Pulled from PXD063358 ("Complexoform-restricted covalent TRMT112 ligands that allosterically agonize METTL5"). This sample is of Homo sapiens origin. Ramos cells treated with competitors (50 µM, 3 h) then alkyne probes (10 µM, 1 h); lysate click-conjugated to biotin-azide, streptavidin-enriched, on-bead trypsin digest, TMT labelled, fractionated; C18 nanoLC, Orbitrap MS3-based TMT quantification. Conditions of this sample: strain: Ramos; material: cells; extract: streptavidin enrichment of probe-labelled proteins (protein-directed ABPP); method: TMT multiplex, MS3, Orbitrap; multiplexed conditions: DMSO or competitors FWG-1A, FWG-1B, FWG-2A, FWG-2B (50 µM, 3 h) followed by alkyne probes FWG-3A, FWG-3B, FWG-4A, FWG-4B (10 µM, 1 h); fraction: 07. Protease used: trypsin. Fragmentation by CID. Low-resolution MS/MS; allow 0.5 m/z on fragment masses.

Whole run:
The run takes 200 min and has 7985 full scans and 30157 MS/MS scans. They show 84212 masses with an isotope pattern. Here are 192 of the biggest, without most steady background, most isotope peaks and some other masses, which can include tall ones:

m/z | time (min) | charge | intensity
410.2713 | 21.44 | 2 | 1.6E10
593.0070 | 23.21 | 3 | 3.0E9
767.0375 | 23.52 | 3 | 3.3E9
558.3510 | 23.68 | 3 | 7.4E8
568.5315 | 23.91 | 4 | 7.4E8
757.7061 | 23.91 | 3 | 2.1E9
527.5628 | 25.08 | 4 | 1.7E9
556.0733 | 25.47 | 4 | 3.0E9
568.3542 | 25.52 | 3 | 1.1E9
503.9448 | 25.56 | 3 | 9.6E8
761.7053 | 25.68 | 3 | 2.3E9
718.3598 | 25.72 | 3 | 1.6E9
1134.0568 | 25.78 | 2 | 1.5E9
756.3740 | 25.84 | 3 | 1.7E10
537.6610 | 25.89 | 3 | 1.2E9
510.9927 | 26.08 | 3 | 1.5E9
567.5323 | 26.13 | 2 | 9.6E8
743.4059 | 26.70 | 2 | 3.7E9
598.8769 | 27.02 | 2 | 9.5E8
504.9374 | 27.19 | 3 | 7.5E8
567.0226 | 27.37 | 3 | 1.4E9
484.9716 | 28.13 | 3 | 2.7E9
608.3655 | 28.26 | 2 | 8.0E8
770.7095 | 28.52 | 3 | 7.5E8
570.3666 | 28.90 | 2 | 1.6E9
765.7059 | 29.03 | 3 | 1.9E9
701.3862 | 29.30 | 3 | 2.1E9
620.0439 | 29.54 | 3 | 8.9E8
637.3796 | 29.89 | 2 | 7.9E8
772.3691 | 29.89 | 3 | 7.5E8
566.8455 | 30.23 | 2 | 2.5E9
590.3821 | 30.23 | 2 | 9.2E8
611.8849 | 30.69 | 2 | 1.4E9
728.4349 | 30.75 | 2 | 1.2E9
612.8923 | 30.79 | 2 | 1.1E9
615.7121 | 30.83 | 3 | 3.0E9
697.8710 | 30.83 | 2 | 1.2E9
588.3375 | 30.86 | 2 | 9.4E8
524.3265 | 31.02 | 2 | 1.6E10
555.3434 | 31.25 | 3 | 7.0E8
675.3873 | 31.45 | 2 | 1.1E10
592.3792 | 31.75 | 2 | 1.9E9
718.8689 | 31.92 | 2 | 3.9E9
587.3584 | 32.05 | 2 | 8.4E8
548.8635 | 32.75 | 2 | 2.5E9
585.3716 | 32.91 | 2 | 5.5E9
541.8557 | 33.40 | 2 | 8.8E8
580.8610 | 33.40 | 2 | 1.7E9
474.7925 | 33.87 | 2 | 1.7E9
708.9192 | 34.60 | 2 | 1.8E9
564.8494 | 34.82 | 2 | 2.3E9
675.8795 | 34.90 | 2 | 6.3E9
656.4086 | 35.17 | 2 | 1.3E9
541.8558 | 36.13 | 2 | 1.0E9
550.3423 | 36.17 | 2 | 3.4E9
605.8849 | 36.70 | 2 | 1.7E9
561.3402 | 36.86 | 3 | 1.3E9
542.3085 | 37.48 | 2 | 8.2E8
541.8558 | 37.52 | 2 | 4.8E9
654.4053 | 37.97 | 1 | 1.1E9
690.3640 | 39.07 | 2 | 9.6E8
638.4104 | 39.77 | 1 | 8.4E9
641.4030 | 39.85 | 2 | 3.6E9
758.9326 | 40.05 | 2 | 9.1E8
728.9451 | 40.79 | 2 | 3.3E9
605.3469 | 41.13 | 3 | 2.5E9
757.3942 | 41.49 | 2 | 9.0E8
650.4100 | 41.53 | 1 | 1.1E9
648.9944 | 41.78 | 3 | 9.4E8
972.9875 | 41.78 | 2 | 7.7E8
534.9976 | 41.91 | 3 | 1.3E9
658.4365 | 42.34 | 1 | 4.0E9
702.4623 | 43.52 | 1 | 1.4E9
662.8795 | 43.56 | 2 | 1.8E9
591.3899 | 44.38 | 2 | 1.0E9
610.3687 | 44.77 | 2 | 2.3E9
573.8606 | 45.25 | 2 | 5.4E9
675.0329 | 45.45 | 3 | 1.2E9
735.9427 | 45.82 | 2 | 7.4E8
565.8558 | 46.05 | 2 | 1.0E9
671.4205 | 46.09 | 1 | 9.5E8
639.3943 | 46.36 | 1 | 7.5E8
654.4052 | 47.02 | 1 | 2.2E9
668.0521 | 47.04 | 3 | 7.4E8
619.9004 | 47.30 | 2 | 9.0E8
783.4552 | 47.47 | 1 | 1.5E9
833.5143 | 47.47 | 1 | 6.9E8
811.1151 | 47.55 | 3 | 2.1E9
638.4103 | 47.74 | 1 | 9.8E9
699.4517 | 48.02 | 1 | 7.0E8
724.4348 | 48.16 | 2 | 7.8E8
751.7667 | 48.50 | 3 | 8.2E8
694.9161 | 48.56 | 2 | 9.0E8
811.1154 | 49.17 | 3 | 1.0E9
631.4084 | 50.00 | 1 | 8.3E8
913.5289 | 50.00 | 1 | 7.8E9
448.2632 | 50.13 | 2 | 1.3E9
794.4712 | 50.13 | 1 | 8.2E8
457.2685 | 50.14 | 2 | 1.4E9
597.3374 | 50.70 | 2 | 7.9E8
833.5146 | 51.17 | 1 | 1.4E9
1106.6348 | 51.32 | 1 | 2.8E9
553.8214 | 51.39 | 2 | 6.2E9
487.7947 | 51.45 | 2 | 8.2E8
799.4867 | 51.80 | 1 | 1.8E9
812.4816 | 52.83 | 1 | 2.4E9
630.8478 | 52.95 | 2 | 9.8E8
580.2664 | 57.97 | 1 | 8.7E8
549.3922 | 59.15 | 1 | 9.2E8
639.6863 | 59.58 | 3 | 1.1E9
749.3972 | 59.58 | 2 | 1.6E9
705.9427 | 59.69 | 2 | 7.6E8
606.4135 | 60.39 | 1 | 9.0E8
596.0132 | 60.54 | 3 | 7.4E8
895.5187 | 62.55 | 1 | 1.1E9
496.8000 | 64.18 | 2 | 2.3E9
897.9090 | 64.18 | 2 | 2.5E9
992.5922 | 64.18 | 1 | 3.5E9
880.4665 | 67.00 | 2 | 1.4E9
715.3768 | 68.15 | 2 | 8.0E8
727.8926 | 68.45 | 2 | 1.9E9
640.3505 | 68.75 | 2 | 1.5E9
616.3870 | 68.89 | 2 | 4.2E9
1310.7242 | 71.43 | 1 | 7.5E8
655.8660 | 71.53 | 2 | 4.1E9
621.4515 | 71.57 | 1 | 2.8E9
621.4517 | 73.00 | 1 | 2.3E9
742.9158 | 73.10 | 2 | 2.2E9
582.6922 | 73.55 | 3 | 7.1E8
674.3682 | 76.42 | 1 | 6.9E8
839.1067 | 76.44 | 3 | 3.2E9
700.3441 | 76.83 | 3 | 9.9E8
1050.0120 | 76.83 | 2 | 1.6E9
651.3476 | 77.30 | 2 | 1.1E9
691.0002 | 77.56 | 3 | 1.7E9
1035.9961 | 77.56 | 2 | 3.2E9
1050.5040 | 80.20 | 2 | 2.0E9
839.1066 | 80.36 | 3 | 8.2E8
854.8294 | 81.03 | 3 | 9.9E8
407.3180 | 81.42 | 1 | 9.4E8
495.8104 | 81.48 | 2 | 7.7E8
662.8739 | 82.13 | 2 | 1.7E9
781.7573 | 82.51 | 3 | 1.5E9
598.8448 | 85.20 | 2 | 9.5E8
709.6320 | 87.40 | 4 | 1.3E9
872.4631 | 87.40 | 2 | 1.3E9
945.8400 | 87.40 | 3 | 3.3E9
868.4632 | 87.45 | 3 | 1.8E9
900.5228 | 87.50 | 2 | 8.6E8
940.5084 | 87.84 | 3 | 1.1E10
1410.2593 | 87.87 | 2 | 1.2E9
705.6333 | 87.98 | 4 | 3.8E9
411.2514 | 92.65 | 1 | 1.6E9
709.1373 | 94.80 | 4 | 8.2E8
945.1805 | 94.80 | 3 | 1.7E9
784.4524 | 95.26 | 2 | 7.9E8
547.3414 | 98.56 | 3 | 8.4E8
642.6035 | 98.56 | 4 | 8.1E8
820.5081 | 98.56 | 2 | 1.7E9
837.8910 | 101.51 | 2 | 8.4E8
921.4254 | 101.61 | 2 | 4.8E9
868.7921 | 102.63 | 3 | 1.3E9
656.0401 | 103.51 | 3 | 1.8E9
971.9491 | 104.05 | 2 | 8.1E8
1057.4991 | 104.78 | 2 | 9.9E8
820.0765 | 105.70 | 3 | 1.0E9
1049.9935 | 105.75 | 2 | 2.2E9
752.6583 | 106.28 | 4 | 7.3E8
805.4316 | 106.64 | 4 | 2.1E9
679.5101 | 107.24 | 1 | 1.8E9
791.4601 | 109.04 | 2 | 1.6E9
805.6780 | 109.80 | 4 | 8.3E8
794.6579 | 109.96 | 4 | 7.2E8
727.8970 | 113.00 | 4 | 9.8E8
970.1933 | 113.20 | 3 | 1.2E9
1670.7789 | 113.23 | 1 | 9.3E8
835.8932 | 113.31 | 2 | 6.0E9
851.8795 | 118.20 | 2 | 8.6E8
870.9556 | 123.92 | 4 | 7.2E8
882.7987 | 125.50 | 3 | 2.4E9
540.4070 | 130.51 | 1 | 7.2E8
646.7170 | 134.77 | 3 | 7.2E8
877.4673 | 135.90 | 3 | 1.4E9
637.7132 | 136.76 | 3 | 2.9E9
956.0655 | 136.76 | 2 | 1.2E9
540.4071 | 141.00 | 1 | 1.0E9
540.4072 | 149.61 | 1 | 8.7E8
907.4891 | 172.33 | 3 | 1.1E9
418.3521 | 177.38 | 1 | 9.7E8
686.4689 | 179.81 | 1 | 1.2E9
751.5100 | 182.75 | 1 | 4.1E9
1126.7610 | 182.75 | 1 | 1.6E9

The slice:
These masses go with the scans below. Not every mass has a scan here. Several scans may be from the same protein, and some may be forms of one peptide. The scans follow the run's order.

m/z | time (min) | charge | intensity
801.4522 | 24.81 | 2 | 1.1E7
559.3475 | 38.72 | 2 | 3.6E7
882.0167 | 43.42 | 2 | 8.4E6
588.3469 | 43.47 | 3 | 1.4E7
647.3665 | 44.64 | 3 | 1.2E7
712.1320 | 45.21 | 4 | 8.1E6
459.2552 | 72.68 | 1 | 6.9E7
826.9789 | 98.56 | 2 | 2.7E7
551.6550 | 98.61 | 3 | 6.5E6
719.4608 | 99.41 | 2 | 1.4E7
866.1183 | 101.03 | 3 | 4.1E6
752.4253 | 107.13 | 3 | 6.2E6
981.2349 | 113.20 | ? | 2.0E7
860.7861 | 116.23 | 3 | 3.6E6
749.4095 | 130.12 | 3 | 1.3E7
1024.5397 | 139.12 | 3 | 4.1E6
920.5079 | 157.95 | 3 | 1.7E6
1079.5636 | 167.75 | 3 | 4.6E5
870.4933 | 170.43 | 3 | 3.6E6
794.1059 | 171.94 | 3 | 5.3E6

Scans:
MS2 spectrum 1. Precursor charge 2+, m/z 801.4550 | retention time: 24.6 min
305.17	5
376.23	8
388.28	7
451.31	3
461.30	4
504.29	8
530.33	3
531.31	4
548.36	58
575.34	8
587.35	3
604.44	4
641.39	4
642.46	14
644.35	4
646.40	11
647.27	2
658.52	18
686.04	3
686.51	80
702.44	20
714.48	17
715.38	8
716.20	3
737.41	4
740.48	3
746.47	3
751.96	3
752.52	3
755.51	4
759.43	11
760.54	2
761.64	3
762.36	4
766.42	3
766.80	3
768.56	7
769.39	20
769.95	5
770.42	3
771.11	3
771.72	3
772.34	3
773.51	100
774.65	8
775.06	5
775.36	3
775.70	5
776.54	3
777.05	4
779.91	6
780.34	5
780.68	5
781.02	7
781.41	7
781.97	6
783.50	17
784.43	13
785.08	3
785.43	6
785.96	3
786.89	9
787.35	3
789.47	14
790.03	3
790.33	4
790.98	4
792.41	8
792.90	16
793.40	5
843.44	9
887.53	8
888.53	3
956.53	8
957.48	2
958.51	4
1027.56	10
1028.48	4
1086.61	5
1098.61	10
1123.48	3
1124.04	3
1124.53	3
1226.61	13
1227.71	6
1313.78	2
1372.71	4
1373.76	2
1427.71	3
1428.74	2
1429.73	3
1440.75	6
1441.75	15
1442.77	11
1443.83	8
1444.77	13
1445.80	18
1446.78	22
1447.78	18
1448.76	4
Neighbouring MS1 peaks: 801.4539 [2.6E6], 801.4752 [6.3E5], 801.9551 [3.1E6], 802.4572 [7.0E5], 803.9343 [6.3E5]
Candidate: [TMTpro]-AQAALQAQQVNR
ID confidence: good
Source protein: Transcription initiation factor TFIID subunit 6 (TAF6, P49848)
Ions assigned: 376.23 is b1+, 388.28 is y3+, 504.29 is b2+, 575.34 is b3+, 644.35 is y5+, 646.40 is b4+, 647.27 is b4+ 13C, 759.43 is b5+, 760.54 is b5+ 13C, 792.41 is precursor-H2O++, 843.44 is y7+, 887.53 is b6+, 888.53 is b6+ 13C, 956.53 is y8+, 957.48 is y8+ 13C, 958.51 is b7+, 1027.56 is y9+, 1028.48 is y9+ 13C, 1086.61 is b8+, 1098.61 is y10+, 1226.61 is y11+, 1227.71 is y11+ 13C, 1313.78 is b10+, 1427.71 is b11+, 1428.74 is b11+ 13C

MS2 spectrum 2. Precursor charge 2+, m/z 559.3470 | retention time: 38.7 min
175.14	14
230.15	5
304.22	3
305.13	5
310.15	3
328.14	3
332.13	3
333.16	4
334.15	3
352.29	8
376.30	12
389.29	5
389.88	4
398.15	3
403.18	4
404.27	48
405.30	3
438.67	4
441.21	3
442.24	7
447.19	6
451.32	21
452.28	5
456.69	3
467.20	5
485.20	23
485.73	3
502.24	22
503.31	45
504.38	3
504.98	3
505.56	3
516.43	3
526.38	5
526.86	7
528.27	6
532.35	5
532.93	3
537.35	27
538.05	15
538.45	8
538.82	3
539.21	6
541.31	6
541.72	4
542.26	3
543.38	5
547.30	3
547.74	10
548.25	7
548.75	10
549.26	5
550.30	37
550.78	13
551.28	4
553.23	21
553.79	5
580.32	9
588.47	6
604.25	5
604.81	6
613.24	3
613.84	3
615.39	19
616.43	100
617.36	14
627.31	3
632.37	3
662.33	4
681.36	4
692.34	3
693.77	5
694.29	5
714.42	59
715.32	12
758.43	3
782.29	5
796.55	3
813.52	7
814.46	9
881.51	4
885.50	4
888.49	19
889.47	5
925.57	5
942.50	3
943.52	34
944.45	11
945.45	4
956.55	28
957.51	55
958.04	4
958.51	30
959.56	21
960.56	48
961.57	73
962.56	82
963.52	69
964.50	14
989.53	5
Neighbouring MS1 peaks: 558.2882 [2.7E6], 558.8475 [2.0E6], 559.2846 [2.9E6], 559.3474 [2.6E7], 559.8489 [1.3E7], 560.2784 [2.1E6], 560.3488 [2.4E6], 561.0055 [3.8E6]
Candidate: [TMTpro]-VVIPTER
ID confidence: good
Source protein: U2 snRNP-associated SURP motif-containing protein (U2SURP, O15042)
Ions assigned: 175.14 is y1+, 304.22 is y2+, 376.30 is a1+, 404.27 is b1+, 485.20 is y4-NH3+ or b2-H2O+, 502.24 is y4+, 503.31 is b2+, 504.38 is b2+ 13C, 550.30 is precursor-H2O++, 588.47 is a3+, 615.39 is y5+, 616.43 is b3+, 617.36 is b3+ 13C, 714.42 is y6+, 715.32 is y6+ 13C, 796.55 is b5-H2O+, 814.46 is b5+, 925.57 is b6-H2O+, 943.52 is b6+, 944.45 is b6+ 13C

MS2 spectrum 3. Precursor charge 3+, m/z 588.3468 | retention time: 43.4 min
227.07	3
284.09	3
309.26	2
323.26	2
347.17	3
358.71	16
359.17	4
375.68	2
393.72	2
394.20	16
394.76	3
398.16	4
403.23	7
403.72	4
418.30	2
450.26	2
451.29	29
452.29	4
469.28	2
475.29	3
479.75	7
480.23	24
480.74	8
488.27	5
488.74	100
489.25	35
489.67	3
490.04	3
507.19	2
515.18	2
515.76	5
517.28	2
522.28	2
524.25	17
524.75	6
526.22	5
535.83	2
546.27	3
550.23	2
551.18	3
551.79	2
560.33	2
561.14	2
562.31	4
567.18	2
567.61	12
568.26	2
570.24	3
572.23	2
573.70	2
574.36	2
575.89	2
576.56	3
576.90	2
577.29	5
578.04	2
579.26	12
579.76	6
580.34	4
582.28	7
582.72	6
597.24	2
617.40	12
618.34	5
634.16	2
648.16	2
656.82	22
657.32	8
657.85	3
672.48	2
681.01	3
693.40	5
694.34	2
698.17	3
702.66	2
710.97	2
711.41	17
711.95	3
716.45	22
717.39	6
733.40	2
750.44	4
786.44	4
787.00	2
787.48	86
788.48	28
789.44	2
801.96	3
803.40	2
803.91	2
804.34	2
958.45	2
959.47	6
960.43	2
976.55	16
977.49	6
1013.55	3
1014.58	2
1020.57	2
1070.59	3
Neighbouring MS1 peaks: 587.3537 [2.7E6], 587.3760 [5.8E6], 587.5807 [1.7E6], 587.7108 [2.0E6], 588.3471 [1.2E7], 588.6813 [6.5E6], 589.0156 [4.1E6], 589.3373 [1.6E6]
Candidate: [TMTpro]-LGAAVAPEGNQK[TMTpro]
ID confidence: firm
Source protein: Distal membrane-arm assembly complex protein 2 (DMAC2, Q9NW81)
Ions assigned: 358.71 is b5++, 394.20 is b6++, 451.29 is y1+, 452.29 is y1+ 13C, 475.29 is b2+, 480.23 is y6-NH3++ or y6-H2O++, 488.74 is y6++, 524.25 is y7++, 535.83 is b9++, 546.27 is b3+, 562.31 is y2-NH3+, 579.26 is y2+, 617.40 is b4+, 618.34 is b4+ 13C, 656.82 is b11++, 693.40 is y3+, 694.34 is y3+ 13C, 716.45 is b5+, 717.39 is b5+ 13C, 733.40 is y4-NH3+, 750.44 is y4+, 787.48 is b6+, 788.48 is b6+ 13C, 976.55 is y6+, 977.49 is y6+ 13C, 1013.55 is b8+, 1014.58 is b8+ 13C, 1070.59 is b9+

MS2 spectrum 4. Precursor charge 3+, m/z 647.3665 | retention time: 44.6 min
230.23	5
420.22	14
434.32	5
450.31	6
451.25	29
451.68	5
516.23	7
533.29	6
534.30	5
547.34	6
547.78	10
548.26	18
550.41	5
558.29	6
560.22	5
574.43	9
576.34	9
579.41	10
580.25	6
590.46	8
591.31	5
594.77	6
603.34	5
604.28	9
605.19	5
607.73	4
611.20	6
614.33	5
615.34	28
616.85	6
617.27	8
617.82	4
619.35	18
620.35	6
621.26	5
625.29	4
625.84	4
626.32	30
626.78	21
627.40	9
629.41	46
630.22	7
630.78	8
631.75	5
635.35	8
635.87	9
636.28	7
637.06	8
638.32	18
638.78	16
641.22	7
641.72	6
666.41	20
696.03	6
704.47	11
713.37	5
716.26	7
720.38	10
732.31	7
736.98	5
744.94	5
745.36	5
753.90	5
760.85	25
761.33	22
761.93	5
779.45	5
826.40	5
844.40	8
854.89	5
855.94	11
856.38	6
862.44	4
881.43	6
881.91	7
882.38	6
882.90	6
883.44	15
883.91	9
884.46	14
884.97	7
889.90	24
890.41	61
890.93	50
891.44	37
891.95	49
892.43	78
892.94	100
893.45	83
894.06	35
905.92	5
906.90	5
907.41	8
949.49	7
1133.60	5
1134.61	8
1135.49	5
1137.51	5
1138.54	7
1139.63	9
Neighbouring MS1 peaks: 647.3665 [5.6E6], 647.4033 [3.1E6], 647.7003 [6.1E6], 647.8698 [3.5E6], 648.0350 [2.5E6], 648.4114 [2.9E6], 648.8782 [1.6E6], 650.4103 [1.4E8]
Candidate: unidentified

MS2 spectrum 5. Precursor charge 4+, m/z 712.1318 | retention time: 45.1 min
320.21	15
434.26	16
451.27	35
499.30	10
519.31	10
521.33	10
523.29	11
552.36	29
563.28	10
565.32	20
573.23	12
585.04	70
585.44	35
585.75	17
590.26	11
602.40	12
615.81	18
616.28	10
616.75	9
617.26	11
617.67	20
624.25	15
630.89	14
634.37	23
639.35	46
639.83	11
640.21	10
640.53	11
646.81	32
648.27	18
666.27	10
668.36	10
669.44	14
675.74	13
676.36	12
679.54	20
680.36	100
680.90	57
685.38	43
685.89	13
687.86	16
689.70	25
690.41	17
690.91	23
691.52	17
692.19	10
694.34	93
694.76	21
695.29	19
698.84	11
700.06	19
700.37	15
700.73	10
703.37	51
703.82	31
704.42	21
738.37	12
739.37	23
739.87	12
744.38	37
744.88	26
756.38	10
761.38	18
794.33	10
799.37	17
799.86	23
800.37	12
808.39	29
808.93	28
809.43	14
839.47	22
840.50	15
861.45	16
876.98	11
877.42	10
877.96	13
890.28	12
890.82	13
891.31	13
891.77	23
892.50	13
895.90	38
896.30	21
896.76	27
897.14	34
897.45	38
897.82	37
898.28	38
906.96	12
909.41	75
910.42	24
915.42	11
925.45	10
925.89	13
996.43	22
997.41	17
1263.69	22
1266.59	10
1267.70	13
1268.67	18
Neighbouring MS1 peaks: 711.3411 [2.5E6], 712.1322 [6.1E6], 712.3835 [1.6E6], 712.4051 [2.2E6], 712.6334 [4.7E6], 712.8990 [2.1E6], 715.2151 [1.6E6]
Candidate: [TMTpro]-ESLC[Carbamidomethyl]DSPHQNLSRPLLENK[TMTpro]
ID confidence: firm
Source protein: U2 snRNP-associated SURP motif-containing protein (U2SURP, O15042)
Ions assigned: 434.26 is b1+, 451.27 is y1+, 521.33 is b2+, 565.32 is y2+, 585.04 is y12+++, 615.81 is b8++, 634.37 is b3+, 676.36 is y3-H2O+, 694.34 is y3+, 744.38 is y10++, 794.33 is b4+, 808.39 is y11++, 876.98 is y12++, 909.41 is b5+, 910.42 is b5+ 13C, 925.45 is y13++, 996.43 is b6+, 997.41 is b6+ 13C

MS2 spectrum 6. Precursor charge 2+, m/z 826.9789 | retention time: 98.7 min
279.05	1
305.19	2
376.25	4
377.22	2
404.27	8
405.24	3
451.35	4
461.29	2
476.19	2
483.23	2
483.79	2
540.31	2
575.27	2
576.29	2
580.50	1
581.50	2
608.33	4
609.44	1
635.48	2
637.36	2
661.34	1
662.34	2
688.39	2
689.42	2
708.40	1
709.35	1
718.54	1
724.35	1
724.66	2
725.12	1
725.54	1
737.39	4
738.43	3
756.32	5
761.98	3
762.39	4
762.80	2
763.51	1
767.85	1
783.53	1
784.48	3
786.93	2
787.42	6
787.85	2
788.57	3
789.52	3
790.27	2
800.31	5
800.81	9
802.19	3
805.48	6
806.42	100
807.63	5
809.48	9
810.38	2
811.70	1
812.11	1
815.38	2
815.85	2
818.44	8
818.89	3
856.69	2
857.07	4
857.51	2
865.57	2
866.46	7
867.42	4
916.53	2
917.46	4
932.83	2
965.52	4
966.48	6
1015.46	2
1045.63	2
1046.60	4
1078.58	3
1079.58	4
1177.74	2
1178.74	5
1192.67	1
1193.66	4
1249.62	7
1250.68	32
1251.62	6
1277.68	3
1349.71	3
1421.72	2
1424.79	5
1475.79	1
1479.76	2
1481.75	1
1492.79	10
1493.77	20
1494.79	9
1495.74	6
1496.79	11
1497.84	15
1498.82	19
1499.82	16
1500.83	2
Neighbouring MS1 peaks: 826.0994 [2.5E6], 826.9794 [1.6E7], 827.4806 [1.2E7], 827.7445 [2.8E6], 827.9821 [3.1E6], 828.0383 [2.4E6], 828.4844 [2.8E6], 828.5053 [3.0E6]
Candidate: [TMTpro]-VGFEEVIVVTTR
ID confidence: good
Source protein: Translation initiation factor eIF2B subunit gamma (EIF2B3, Q9NR50)
Ions assigned: 376.25 is a1+, 404.27 is b1+, 405.24 is b1+ 13C, 476.19 is y4+, 575.27 is y5+, 608.33 is b3+, 609.44 is b3+ 13C, 688.39 is y6+, 737.39 is b4+, 787.42 is y7+, 866.46 is b5+, 867.42 is b5+ 13C, 916.53 is y8+, 965.52 is b6+, 1078.58 is b7+, 1177.74 is b8+, 1249.62 is y11+

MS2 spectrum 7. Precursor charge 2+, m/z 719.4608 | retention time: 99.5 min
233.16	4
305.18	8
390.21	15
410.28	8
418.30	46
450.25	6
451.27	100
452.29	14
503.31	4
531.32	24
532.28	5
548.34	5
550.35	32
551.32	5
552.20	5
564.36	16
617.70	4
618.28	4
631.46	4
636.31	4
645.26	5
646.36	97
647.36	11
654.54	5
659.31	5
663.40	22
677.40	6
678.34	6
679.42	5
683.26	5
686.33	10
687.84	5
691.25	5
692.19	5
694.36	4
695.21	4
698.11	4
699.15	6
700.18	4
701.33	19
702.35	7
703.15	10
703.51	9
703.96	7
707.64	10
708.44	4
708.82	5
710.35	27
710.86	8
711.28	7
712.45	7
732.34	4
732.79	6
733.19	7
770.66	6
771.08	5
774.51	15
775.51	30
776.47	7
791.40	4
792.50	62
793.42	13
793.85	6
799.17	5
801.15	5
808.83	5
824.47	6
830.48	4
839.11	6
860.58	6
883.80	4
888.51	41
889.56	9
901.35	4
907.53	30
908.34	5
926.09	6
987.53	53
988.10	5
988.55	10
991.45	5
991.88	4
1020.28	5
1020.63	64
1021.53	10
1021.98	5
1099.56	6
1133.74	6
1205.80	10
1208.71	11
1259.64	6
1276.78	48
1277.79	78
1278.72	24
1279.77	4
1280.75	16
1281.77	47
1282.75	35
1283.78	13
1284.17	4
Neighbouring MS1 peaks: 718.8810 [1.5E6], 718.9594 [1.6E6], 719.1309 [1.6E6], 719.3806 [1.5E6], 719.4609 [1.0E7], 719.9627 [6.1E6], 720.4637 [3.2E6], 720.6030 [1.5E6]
Candidate: [TMTpro]-ILDELVK[TMTpro]
ID confidence: firm
Source protein: E3 ubiquitin-protein ligase RAD18 (RAD18, Q9NS91)
Ions assigned: 390.21 is a1+, 418.30 is b1+, 451.27 is y1+, 452.29 is y1+ 13C, 503.31 is a2+, 531.32 is b2+, 550.35 is y2+, 551.32 is y2+ 13C, 618.28 is a3+, 646.36 is b3+, 647.36 is b3+ 13C, 663.40 is y3+, 710.35 is precursor-H2O++, 774.51 is y4-H2O+, 775.51 is b4+ or y4-NH3+, 792.50 is y4+, 793.42 is y4+ 13C, 888.51 is b5+, 889.56 is b5+ 13C, 907.53 is y5+, 908.34 is y5+ 13C, 987.53 is b6+, 1020.63 is y6+, 1021.53 is y6+ 13C

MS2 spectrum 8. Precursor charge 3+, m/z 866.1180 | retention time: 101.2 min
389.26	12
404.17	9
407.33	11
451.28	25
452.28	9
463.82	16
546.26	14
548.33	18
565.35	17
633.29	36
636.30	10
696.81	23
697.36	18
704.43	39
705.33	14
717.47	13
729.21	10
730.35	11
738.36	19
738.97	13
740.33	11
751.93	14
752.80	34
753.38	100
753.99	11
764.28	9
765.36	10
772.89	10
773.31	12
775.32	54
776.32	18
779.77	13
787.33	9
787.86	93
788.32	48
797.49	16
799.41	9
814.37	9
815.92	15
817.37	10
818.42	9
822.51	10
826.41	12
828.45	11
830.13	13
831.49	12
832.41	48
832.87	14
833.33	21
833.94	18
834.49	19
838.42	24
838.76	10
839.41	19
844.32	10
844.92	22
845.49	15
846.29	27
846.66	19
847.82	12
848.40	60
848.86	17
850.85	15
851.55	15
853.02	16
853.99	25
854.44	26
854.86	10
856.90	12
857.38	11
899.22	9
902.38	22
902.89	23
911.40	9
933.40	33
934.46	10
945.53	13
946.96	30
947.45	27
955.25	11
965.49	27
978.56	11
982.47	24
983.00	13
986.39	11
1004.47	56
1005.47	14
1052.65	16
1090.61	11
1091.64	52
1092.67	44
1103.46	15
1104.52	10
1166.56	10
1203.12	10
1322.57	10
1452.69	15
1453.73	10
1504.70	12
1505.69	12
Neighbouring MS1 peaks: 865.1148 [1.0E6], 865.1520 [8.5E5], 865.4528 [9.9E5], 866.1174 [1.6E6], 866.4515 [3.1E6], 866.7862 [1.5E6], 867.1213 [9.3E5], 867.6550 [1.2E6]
Candidate: [TMTpro]-VLSLTM[Oxidation]SPDGATVASAAADETLR
ID confidence: firm
Source protein: Cell division cycle protein 20 homolog (CDC20, Q12834)
Ions assigned: 389.26 is y3+, 404.17 is b1+, 633.29 is y5+, 696.81 is b11++, 704.43 is y6+, 705.33 is y6+ 13C, 717.47 is b4+, 773.31 is y16++, 775.32 is y7+, 776.32 is y7+ 13C, 787.86 is b13-H2O++, 832.41 is b14++, 846.29 is y8+, 911.40 is b16++, 933.40 is y9+, 934.46 is y9+ 13C, 946.96 is b17++, 965.49 is b6+, 982.47 is b18++, 986.39 is y10-H2O+, 1004.47 is y10+, 1005.47 is y10+ 13C, 1103.46 is y11+

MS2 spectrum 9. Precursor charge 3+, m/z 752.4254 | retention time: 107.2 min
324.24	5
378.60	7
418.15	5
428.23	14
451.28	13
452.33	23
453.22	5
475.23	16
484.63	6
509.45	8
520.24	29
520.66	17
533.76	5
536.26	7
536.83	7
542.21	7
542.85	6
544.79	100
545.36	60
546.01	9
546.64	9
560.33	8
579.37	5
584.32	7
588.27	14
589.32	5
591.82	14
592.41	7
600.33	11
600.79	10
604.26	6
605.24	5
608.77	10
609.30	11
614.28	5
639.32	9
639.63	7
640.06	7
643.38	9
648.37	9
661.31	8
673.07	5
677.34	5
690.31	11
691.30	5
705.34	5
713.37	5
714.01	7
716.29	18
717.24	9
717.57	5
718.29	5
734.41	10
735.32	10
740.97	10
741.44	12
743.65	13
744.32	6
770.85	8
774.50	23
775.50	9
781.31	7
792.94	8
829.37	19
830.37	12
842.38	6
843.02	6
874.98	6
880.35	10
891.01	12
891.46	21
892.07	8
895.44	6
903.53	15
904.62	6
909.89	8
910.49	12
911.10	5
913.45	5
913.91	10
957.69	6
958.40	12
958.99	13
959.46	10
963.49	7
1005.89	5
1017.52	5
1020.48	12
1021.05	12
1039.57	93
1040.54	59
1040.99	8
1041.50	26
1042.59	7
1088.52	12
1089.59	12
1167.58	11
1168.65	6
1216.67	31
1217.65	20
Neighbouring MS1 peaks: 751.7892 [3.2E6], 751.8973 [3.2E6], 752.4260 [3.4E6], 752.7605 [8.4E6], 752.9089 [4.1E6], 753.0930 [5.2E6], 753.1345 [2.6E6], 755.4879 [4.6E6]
Candidate: [TMTpro]-IAATIENAQPILQIDNAR
ID confidence: firm
Source protein: Keratin, type I cytoskeletal 16 (KRT16, P08779) (or a close relative), a common contaminant
Ions assigned: 475.23 is y4+, 520.24 is y9++, 544.79 is b8++, 560.33 is b3+, 584.32 is y10++, 588.27 is y5+, 589.32 is y5+ 13C, 609.30 is b9++, 643.38 is b4-H2O+, 648.37 is b10-H2O++, 661.31 is b4+, 714.01 is b11++, 716.29 is y6+, 717.24 is y6+ 13C, 741.44 is y13++, 774.50 is b5+, 775.50 is b5+ 13C, 829.37 is y7+, 830.37 is y7+ 13C, 891.01 is b14++, 903.53 is b6+, 904.62 is b6+ 13C, 1017.52 is b7+, 1039.57 is y9+, 1040.54 is y9+ 13C, 1088.52 is b8+, 1167.58 is y10+, 1168.65 is y10+ 13C, 1216.67 is b9+, 1217.65 is b9+ 13C

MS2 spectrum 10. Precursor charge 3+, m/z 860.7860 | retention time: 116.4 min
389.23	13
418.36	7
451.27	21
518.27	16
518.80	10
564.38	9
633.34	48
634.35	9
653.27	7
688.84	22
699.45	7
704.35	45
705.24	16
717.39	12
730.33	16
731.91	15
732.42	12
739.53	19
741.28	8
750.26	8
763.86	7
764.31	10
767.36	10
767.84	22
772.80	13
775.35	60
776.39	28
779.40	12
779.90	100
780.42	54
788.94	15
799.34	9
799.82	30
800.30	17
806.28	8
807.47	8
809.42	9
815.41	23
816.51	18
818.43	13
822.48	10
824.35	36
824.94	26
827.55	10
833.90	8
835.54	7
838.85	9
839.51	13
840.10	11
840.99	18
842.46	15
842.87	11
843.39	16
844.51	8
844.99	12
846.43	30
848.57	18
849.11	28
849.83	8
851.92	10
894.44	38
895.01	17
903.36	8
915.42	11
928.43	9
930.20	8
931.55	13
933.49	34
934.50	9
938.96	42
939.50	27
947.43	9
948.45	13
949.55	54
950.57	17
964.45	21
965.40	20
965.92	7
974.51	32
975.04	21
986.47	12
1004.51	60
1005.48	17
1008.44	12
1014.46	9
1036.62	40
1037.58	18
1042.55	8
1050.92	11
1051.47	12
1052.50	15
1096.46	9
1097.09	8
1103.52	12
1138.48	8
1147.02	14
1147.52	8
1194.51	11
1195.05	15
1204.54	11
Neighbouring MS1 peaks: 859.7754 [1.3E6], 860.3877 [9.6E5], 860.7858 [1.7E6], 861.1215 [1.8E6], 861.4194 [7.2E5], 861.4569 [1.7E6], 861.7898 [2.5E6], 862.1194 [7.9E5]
Against scan 8, this peptide measures about 16.00 Da lighter. The peaks in common include scan 8's y3+, y5+, y6+, y7+, y8+, y9+, y10+ and y11+. Moved by the same mass, divided by the ion's charge: that scan's b6+ to 949.55, b11++ to 688.84, b14++ to 824.35, b17++ to 938.96, b18++ to 974.51.
Candidate: [TMTpro]-VLSLTMSPDGATVASAAADETLR
ID confidence: firm
Source protein: Cell division cycle protein 20 homolog (CDC20, Q12834)
Ions assigned: 389.23 is y3+, 518.27 is y4+, 633.34 is y5+, 634.35 is y5+ 13C, 688.84 is b11++, 699.45 is b4-H2O+, 704.35 is y6+, 705.24 is y6+ 13C, 717.39 is b4+, 739.53 is b12++, 763.86 is y16-H2O++, 772.80 is y16++, 775.35 is y7+, 776.39 is y7+ 13C, 779.90 is b13-H2O++, 788.94 is b13++, 824.35 is b14++, 846.43 is y8+, 894.44 is b16-H2O++, 915.42 is y9-H2O+, 931.55 is b6-H2O+, 933.49 is y9+, 934.50 is y9+ 13C, 938.96 is b17++, 949.55 is b6+, 950.57 is b6+ 13C, 974.51 is b18++, 986.47 is y10-H2O+, 1004.51 is y10+, 1005.48 is y10+ 13C, 1036.62 is b7+, 1037.58 is b7+ 13C, 1103.52 is y11+, 1204.54 is y12+

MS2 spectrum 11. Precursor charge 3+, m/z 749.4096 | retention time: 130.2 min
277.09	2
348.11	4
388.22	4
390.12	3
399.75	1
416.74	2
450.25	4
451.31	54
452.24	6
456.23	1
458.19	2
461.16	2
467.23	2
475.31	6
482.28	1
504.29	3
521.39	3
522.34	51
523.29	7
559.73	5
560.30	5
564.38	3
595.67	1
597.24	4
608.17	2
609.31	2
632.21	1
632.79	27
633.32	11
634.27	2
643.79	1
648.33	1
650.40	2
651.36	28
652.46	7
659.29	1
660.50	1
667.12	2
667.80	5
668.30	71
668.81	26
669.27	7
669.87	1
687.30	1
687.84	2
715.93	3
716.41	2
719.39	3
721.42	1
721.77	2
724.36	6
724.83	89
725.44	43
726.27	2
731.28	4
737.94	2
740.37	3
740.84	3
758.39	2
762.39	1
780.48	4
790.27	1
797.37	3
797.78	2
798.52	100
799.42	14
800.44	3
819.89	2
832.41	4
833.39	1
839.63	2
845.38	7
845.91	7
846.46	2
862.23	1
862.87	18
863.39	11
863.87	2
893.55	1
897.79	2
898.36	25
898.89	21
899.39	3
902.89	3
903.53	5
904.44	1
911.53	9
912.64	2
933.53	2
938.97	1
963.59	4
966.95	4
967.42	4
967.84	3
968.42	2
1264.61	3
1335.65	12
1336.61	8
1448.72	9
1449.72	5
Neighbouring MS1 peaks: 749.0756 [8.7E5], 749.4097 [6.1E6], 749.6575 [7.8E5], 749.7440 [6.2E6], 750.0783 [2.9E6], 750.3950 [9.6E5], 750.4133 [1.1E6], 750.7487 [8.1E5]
Candidate: [TMTpro]-GIPDLYDDAAIFEAK[TMTpro]
ID confidence: firm
Source protein: Squalene monooxygenase (SQLE, Q14534)
Ions assigned: 451.31 is y1+, 452.24 is y1+ 13C, 475.31 is b2+, 504.29 is y2-H2O+, 522.34 is y2+, 523.29 is y2+ 13C, 597.24 is b8++, 632.79 is b9++, 651.36 is y3+, 652.46 is y3+ 13C, 668.30 is b10++, 724.83 is b11++, 798.52 is y4+ or b12++, 862.87 is b13++, 898.36 is b14++, 911.53 is y5+, 912.64 is y5+ 13C, 963.59 is b6+, 1264.61 is b9+, 1335.65 is b10+, 1336.61 is b10+ 13C, 1448.72 is b11+, 1449.72 is b11+ 13C

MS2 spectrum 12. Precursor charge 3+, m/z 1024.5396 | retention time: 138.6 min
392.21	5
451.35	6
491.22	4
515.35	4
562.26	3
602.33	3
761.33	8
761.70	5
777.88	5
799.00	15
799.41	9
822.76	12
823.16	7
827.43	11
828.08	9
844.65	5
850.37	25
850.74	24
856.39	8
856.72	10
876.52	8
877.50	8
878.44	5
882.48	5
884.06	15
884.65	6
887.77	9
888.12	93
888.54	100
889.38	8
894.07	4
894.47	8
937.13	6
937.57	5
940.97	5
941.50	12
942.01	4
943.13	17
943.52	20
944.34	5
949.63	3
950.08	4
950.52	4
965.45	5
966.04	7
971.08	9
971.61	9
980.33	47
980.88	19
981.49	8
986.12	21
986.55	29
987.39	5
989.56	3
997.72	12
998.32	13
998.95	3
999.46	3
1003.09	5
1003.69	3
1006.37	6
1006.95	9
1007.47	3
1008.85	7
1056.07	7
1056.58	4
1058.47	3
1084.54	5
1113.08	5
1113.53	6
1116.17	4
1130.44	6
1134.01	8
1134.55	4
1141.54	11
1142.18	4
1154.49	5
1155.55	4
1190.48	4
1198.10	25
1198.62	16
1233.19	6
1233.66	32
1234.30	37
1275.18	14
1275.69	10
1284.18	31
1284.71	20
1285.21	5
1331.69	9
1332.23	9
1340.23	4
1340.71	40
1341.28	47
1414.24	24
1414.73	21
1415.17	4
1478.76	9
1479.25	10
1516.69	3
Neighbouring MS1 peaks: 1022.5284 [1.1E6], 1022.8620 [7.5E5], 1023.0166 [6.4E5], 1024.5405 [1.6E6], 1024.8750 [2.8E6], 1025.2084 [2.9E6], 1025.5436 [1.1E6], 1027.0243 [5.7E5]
Candidate: [TMTpro]-TK[TMTpro]PM[Oxidation]LETEVLDNDGGGLATIFEP
ID confidence: firm
Source protein: Exportin-5 (XPO5, Q9HAV4)
Ions assigned: 392.21 is y3+, 827.43 is b9++, 884.06 is b10++, 941.50 is b11++, 943.52 is y10-H2O+, 944.34 is y10-H2O+ 13C, 1056.07 is b13++, 1084.54 is b14++, 1113.08 is b15++, 1141.54 is b16++, 1190.48 is y12+, 1198.10 is b17++, 1233.66 is b18++, 1275.18 is b19-H2O++, 1284.18 is b19++, 1331.69 is b20-H2O++, 1340.71 is b20++, 1414.24 is b21++, 1479.25 is b22++

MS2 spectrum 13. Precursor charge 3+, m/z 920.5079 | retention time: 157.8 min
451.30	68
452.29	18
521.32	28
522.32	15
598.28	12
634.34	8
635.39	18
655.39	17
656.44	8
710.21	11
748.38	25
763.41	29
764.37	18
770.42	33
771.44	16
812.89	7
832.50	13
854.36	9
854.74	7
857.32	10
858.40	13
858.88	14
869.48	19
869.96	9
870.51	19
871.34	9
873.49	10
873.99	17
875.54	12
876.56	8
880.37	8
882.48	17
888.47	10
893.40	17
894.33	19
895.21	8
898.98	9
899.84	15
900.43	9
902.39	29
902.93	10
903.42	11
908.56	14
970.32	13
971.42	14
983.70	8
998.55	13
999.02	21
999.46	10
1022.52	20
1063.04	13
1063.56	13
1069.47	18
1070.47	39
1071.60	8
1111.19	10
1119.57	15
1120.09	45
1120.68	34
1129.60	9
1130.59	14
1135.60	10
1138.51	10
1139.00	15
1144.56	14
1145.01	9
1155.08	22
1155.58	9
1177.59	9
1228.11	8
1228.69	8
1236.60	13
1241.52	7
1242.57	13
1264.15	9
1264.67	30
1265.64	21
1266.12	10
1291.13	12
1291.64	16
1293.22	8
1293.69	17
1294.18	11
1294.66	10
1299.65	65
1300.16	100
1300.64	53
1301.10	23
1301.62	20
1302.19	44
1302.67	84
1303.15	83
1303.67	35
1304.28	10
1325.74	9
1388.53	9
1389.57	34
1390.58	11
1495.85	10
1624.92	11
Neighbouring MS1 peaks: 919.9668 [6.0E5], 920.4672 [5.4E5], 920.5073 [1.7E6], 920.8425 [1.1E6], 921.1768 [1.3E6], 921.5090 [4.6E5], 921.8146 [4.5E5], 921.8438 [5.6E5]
Candidate: [TMTpro]-TDLEMQIEGLK[TMTpro]EELAYLR
ID confidence: firm
Source protein: Keratin, type I cytoskeletal 16 (KRT16, P08779) (or a close relative), a common contaminant
Ions assigned: 451.30 is y3+, 452.29 is y3+ 13C, 521.32 is b2+, 522.32 is y4+, 634.34 is b3+, 635.39 is y5+, 748.38 is y10++, 763.41 is b4+, 812.89 is y11++, 869.48 is y12++, 875.54 is y7-H2O+, 876.56 is y7-H2O+ 13C, 893.40 is y7+, 998.55 is b12++, 1022.52 is b6+, 1063.04 is b13++, 1119.57 is b14++, 1135.60 is b7+, 1155.08 is b15++, 1177.59 is y17++, 1236.60 is b16++ or a8+, 1264.67 is b8+, 1265.64 is b8+ 13C, 1293.22 is b17++, 1325.74 is y8+, 1495.85 is y10+, 1624.92 is y11+

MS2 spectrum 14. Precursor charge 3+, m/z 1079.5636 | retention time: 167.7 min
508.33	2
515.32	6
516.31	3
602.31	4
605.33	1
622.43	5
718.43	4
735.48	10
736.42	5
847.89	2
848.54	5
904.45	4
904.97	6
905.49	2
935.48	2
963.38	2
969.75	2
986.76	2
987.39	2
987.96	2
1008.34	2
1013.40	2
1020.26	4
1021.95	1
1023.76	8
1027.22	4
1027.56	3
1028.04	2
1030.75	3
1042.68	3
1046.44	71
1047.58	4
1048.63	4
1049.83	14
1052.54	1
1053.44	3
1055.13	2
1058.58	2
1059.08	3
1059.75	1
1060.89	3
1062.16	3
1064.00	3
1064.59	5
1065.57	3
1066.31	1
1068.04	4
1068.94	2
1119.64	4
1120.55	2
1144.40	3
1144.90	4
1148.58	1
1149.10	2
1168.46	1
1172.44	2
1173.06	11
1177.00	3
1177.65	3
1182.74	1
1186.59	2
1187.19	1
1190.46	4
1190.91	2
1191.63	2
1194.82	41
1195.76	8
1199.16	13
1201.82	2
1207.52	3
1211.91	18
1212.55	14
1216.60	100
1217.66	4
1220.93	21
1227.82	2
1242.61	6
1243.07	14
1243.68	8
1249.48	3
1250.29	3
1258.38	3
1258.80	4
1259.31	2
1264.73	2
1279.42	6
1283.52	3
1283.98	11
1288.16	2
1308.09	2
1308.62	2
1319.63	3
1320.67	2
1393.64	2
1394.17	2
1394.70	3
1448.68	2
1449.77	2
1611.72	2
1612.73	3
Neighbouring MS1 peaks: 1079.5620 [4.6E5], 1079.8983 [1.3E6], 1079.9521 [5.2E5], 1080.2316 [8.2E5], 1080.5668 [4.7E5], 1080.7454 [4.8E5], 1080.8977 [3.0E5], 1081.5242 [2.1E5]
Candidate: [TMTpro]-AQNSTELAAEEYTLM[Oxidation]SIDTIINGK[TMTpro]
ID confidence: firm
Source protein: Glutamate--cysteine ligase catalytic subunit (GCLC, P48506)
Ions assigned: 508.33 is y2+, 622.43 is y3+, 735.48 is y4+, 736.42 is y4+ 13C, 848.54 is y5+, 935.48 is b6+, 1064.59 is y7+, 1065.57 is y7+ 13C, 1119.64 is b8+, 1120.55 is b8+ 13C, 1177.65 is y8+, 1194.82 is b19++, 1216.60 is y19++, 1243.07 is b20-H2O++ or b20-NH3++, 1264.73 is y9+, 1319.63 is b10+, 1320.67 is b10+ 13C, 1448.68 is b11+, 1449.77 is b11+ 13C

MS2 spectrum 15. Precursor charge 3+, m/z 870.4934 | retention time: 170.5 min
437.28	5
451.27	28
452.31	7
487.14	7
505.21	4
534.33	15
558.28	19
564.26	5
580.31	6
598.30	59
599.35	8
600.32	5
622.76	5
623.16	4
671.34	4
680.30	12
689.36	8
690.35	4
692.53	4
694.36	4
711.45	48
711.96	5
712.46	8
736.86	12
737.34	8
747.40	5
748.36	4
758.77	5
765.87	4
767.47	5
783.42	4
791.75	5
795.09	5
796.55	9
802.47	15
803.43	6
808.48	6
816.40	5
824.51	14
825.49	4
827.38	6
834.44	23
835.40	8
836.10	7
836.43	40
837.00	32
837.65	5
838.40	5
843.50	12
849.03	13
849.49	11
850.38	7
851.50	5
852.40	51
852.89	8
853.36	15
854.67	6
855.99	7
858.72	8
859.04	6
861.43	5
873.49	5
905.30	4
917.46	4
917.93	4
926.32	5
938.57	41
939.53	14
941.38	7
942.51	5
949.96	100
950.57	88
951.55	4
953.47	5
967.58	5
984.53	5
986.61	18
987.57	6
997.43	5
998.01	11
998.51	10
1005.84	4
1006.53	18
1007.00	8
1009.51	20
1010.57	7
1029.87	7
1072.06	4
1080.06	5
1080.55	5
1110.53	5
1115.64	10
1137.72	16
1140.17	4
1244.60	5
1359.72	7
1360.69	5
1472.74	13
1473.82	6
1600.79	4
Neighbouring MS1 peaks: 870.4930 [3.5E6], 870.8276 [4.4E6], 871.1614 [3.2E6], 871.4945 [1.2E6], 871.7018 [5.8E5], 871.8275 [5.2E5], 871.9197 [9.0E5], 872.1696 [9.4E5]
Candidate: [TMTpro]-EAALLALEEDIQANLIM[Oxidation]K[TMTpro]
ID confidence: firm
Source protein: ATPase family gene 2 protein homolog A (AFG2A, Q8NB90)
Ions assigned: 451.27 is y1+, 452.31 is y1+ 13C, 558.28 is b3-H2O+ or b8++, 580.31 is y2-H2O+, 598.30 is y2+, 599.35 is y2+ 13C, 680.30 is b10++, 689.36 is b4+, 690.35 is b4+ 13C, 694.36 is y3-NH3+, 711.45 is y3+, 736.86 is b11++, 802.47 is b5+, 824.51 is y4+, 825.49 is y4+ 13C, 836.43 is b13++, 873.49 is b6+, 938.57 is y5+, 939.53 is y5+ 13C, 949.96 is b15++, 986.61 is b7+, 987.57 is b7+ 13C, 998.01 is b16-H2O++ or b16-NH3++, 1006.53 is b16++, 1009.51 is y6+, 1010.57 is y6+ 13C, 1115.64 is b8+, 1137.72 is y7+, 1244.60 is b9+, 1359.72 is b10+, 1360.69 is b10+ 13C, 1472.74 is b11+, 1473.82 is b11+ 13C, 1600.79 is b12+

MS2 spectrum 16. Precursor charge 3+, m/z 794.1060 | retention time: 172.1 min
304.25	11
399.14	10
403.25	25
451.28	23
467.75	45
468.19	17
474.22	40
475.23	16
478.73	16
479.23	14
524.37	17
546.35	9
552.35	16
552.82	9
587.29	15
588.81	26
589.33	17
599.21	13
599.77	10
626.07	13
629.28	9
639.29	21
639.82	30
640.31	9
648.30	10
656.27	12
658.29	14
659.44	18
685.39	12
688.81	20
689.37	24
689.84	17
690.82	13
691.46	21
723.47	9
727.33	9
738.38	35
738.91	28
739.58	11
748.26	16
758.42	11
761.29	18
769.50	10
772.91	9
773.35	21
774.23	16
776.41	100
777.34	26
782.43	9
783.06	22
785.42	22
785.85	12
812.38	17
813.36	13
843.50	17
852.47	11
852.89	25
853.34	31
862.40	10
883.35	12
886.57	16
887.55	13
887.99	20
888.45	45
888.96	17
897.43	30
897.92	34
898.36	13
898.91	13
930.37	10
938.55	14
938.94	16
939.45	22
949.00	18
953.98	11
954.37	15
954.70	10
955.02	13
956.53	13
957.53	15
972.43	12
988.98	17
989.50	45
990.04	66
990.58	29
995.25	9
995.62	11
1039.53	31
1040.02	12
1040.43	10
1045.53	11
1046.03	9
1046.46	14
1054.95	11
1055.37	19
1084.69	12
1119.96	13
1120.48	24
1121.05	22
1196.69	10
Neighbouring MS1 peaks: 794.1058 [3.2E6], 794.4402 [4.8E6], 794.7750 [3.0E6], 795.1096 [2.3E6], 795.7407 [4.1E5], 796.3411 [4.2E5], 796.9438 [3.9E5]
Candidate: [TMTpro]-AVAPSIIFFDELDALAVER
ID confidence: good
Source protein: ATPase family gene 2 protein homolog A (AFG2A, Q8NB90)
Ions assigned: 304.25 is y2+, 403.25 is y3+, 474.22 is y4+, 546.35 is b3+, 587.29 is y5+, 626.07 is b9++, 639.29 is y11++, 658.29 is y6+, 769.50 is y13++, 773.35 is y7+, 843.50 is b6+, 853.34 is b13-H2O++, 886.57 is y8+, 888.45 is b14-H2O++, 897.92 is b14++, 938.55 is b7-H2O+, 953.98 is b15++ or y17++, 956.53 is b7+, 990.04 is b16++, 1039.53 is b17++

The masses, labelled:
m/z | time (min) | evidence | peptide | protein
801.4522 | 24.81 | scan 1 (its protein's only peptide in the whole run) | [TMTpro]-AQAALQAQQVNR | TAF6 (rests on one peptide)
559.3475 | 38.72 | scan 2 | [TMTpro]-VVIPTER | U2SURP
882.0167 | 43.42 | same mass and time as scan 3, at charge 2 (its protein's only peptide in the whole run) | [TMTpro]-LGAAVAPEGNQK[TMTpro] | DMAC2 (rests on one peptide)
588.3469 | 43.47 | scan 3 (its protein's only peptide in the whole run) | [TMTpro]-LGAAVAPEGNQK[TMTpro] | DMAC2 (rests on one peptide)
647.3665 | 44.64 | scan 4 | unknown | -
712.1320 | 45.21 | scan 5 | [TMTpro]-ESLC[Carbamidomethyl]DSPHQNLSRPLLENK[TMTpro] | U2SURP
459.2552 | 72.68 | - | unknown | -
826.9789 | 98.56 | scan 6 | [TMTpro]-VGFEEVIVVTTR | EIF2B3
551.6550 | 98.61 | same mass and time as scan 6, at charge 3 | [TMTpro]-VGFEEVIVVTTR | EIF2B3
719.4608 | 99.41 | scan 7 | [TMTpro]-ILDELVK[TMTpro] | RAD18
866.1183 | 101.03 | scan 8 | [TMTpro]-VLSLTM[Oxidation]SPDGATVASAAADETLR | CDC20
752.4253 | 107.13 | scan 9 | [TMTpro]-IAATIENAQPILQIDNAR | KRT16 (or a close relative), a contaminant
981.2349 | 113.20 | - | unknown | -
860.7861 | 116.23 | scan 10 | [TMTpro]-VLSLTMSPDGATVASAAADETLR | CDC20
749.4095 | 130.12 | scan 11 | [TMTpro]-GIPDLYDDAAIFEAK[TMTpro] | SQLE
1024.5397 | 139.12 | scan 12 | [TMTpro]-TK[TMTpro]PM[Oxidation]LETEVLDNDGGGLATIFEP | XPO5
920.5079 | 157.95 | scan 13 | [TMTpro]-TDLEMQIEGLK[TMTpro]EELAYLR | KRT16 (or a close relative), a contaminant
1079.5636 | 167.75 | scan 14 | [TMTpro]-AQNSTELAAEEYTLM[Oxidation]SIDTIINGK[TMTpro] | GCLC
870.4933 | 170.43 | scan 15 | [TMTpro]-EAALLALEEDIQANLIM[Oxidation]K[TMTpro] | AFG2A
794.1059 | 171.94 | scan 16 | [TMTpro]-AVAPSIIFFDELDALAVER | AFG2A

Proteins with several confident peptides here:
- Scans 2 and 5: 2 peptides of U2 snRNP-associated SURP motif-containing protein (U2SURP, O15042). These scans cover residues 62-80 and 419-425 of its 1029 residues.
- Scans 9 and 13: 2 peptides of Keratin, type I cytoskeletal 16 (KRT16, P08779), a common contaminant. These scans cover residues 179-196 and 235-252 of its 473 residues.
- Scans 15 and 16: 2 peptides of ATPase family gene 2 protein homolog A (AFG2A, Q8NB90). These scans cover residues 718-736 and 842-859 of its 893 residues.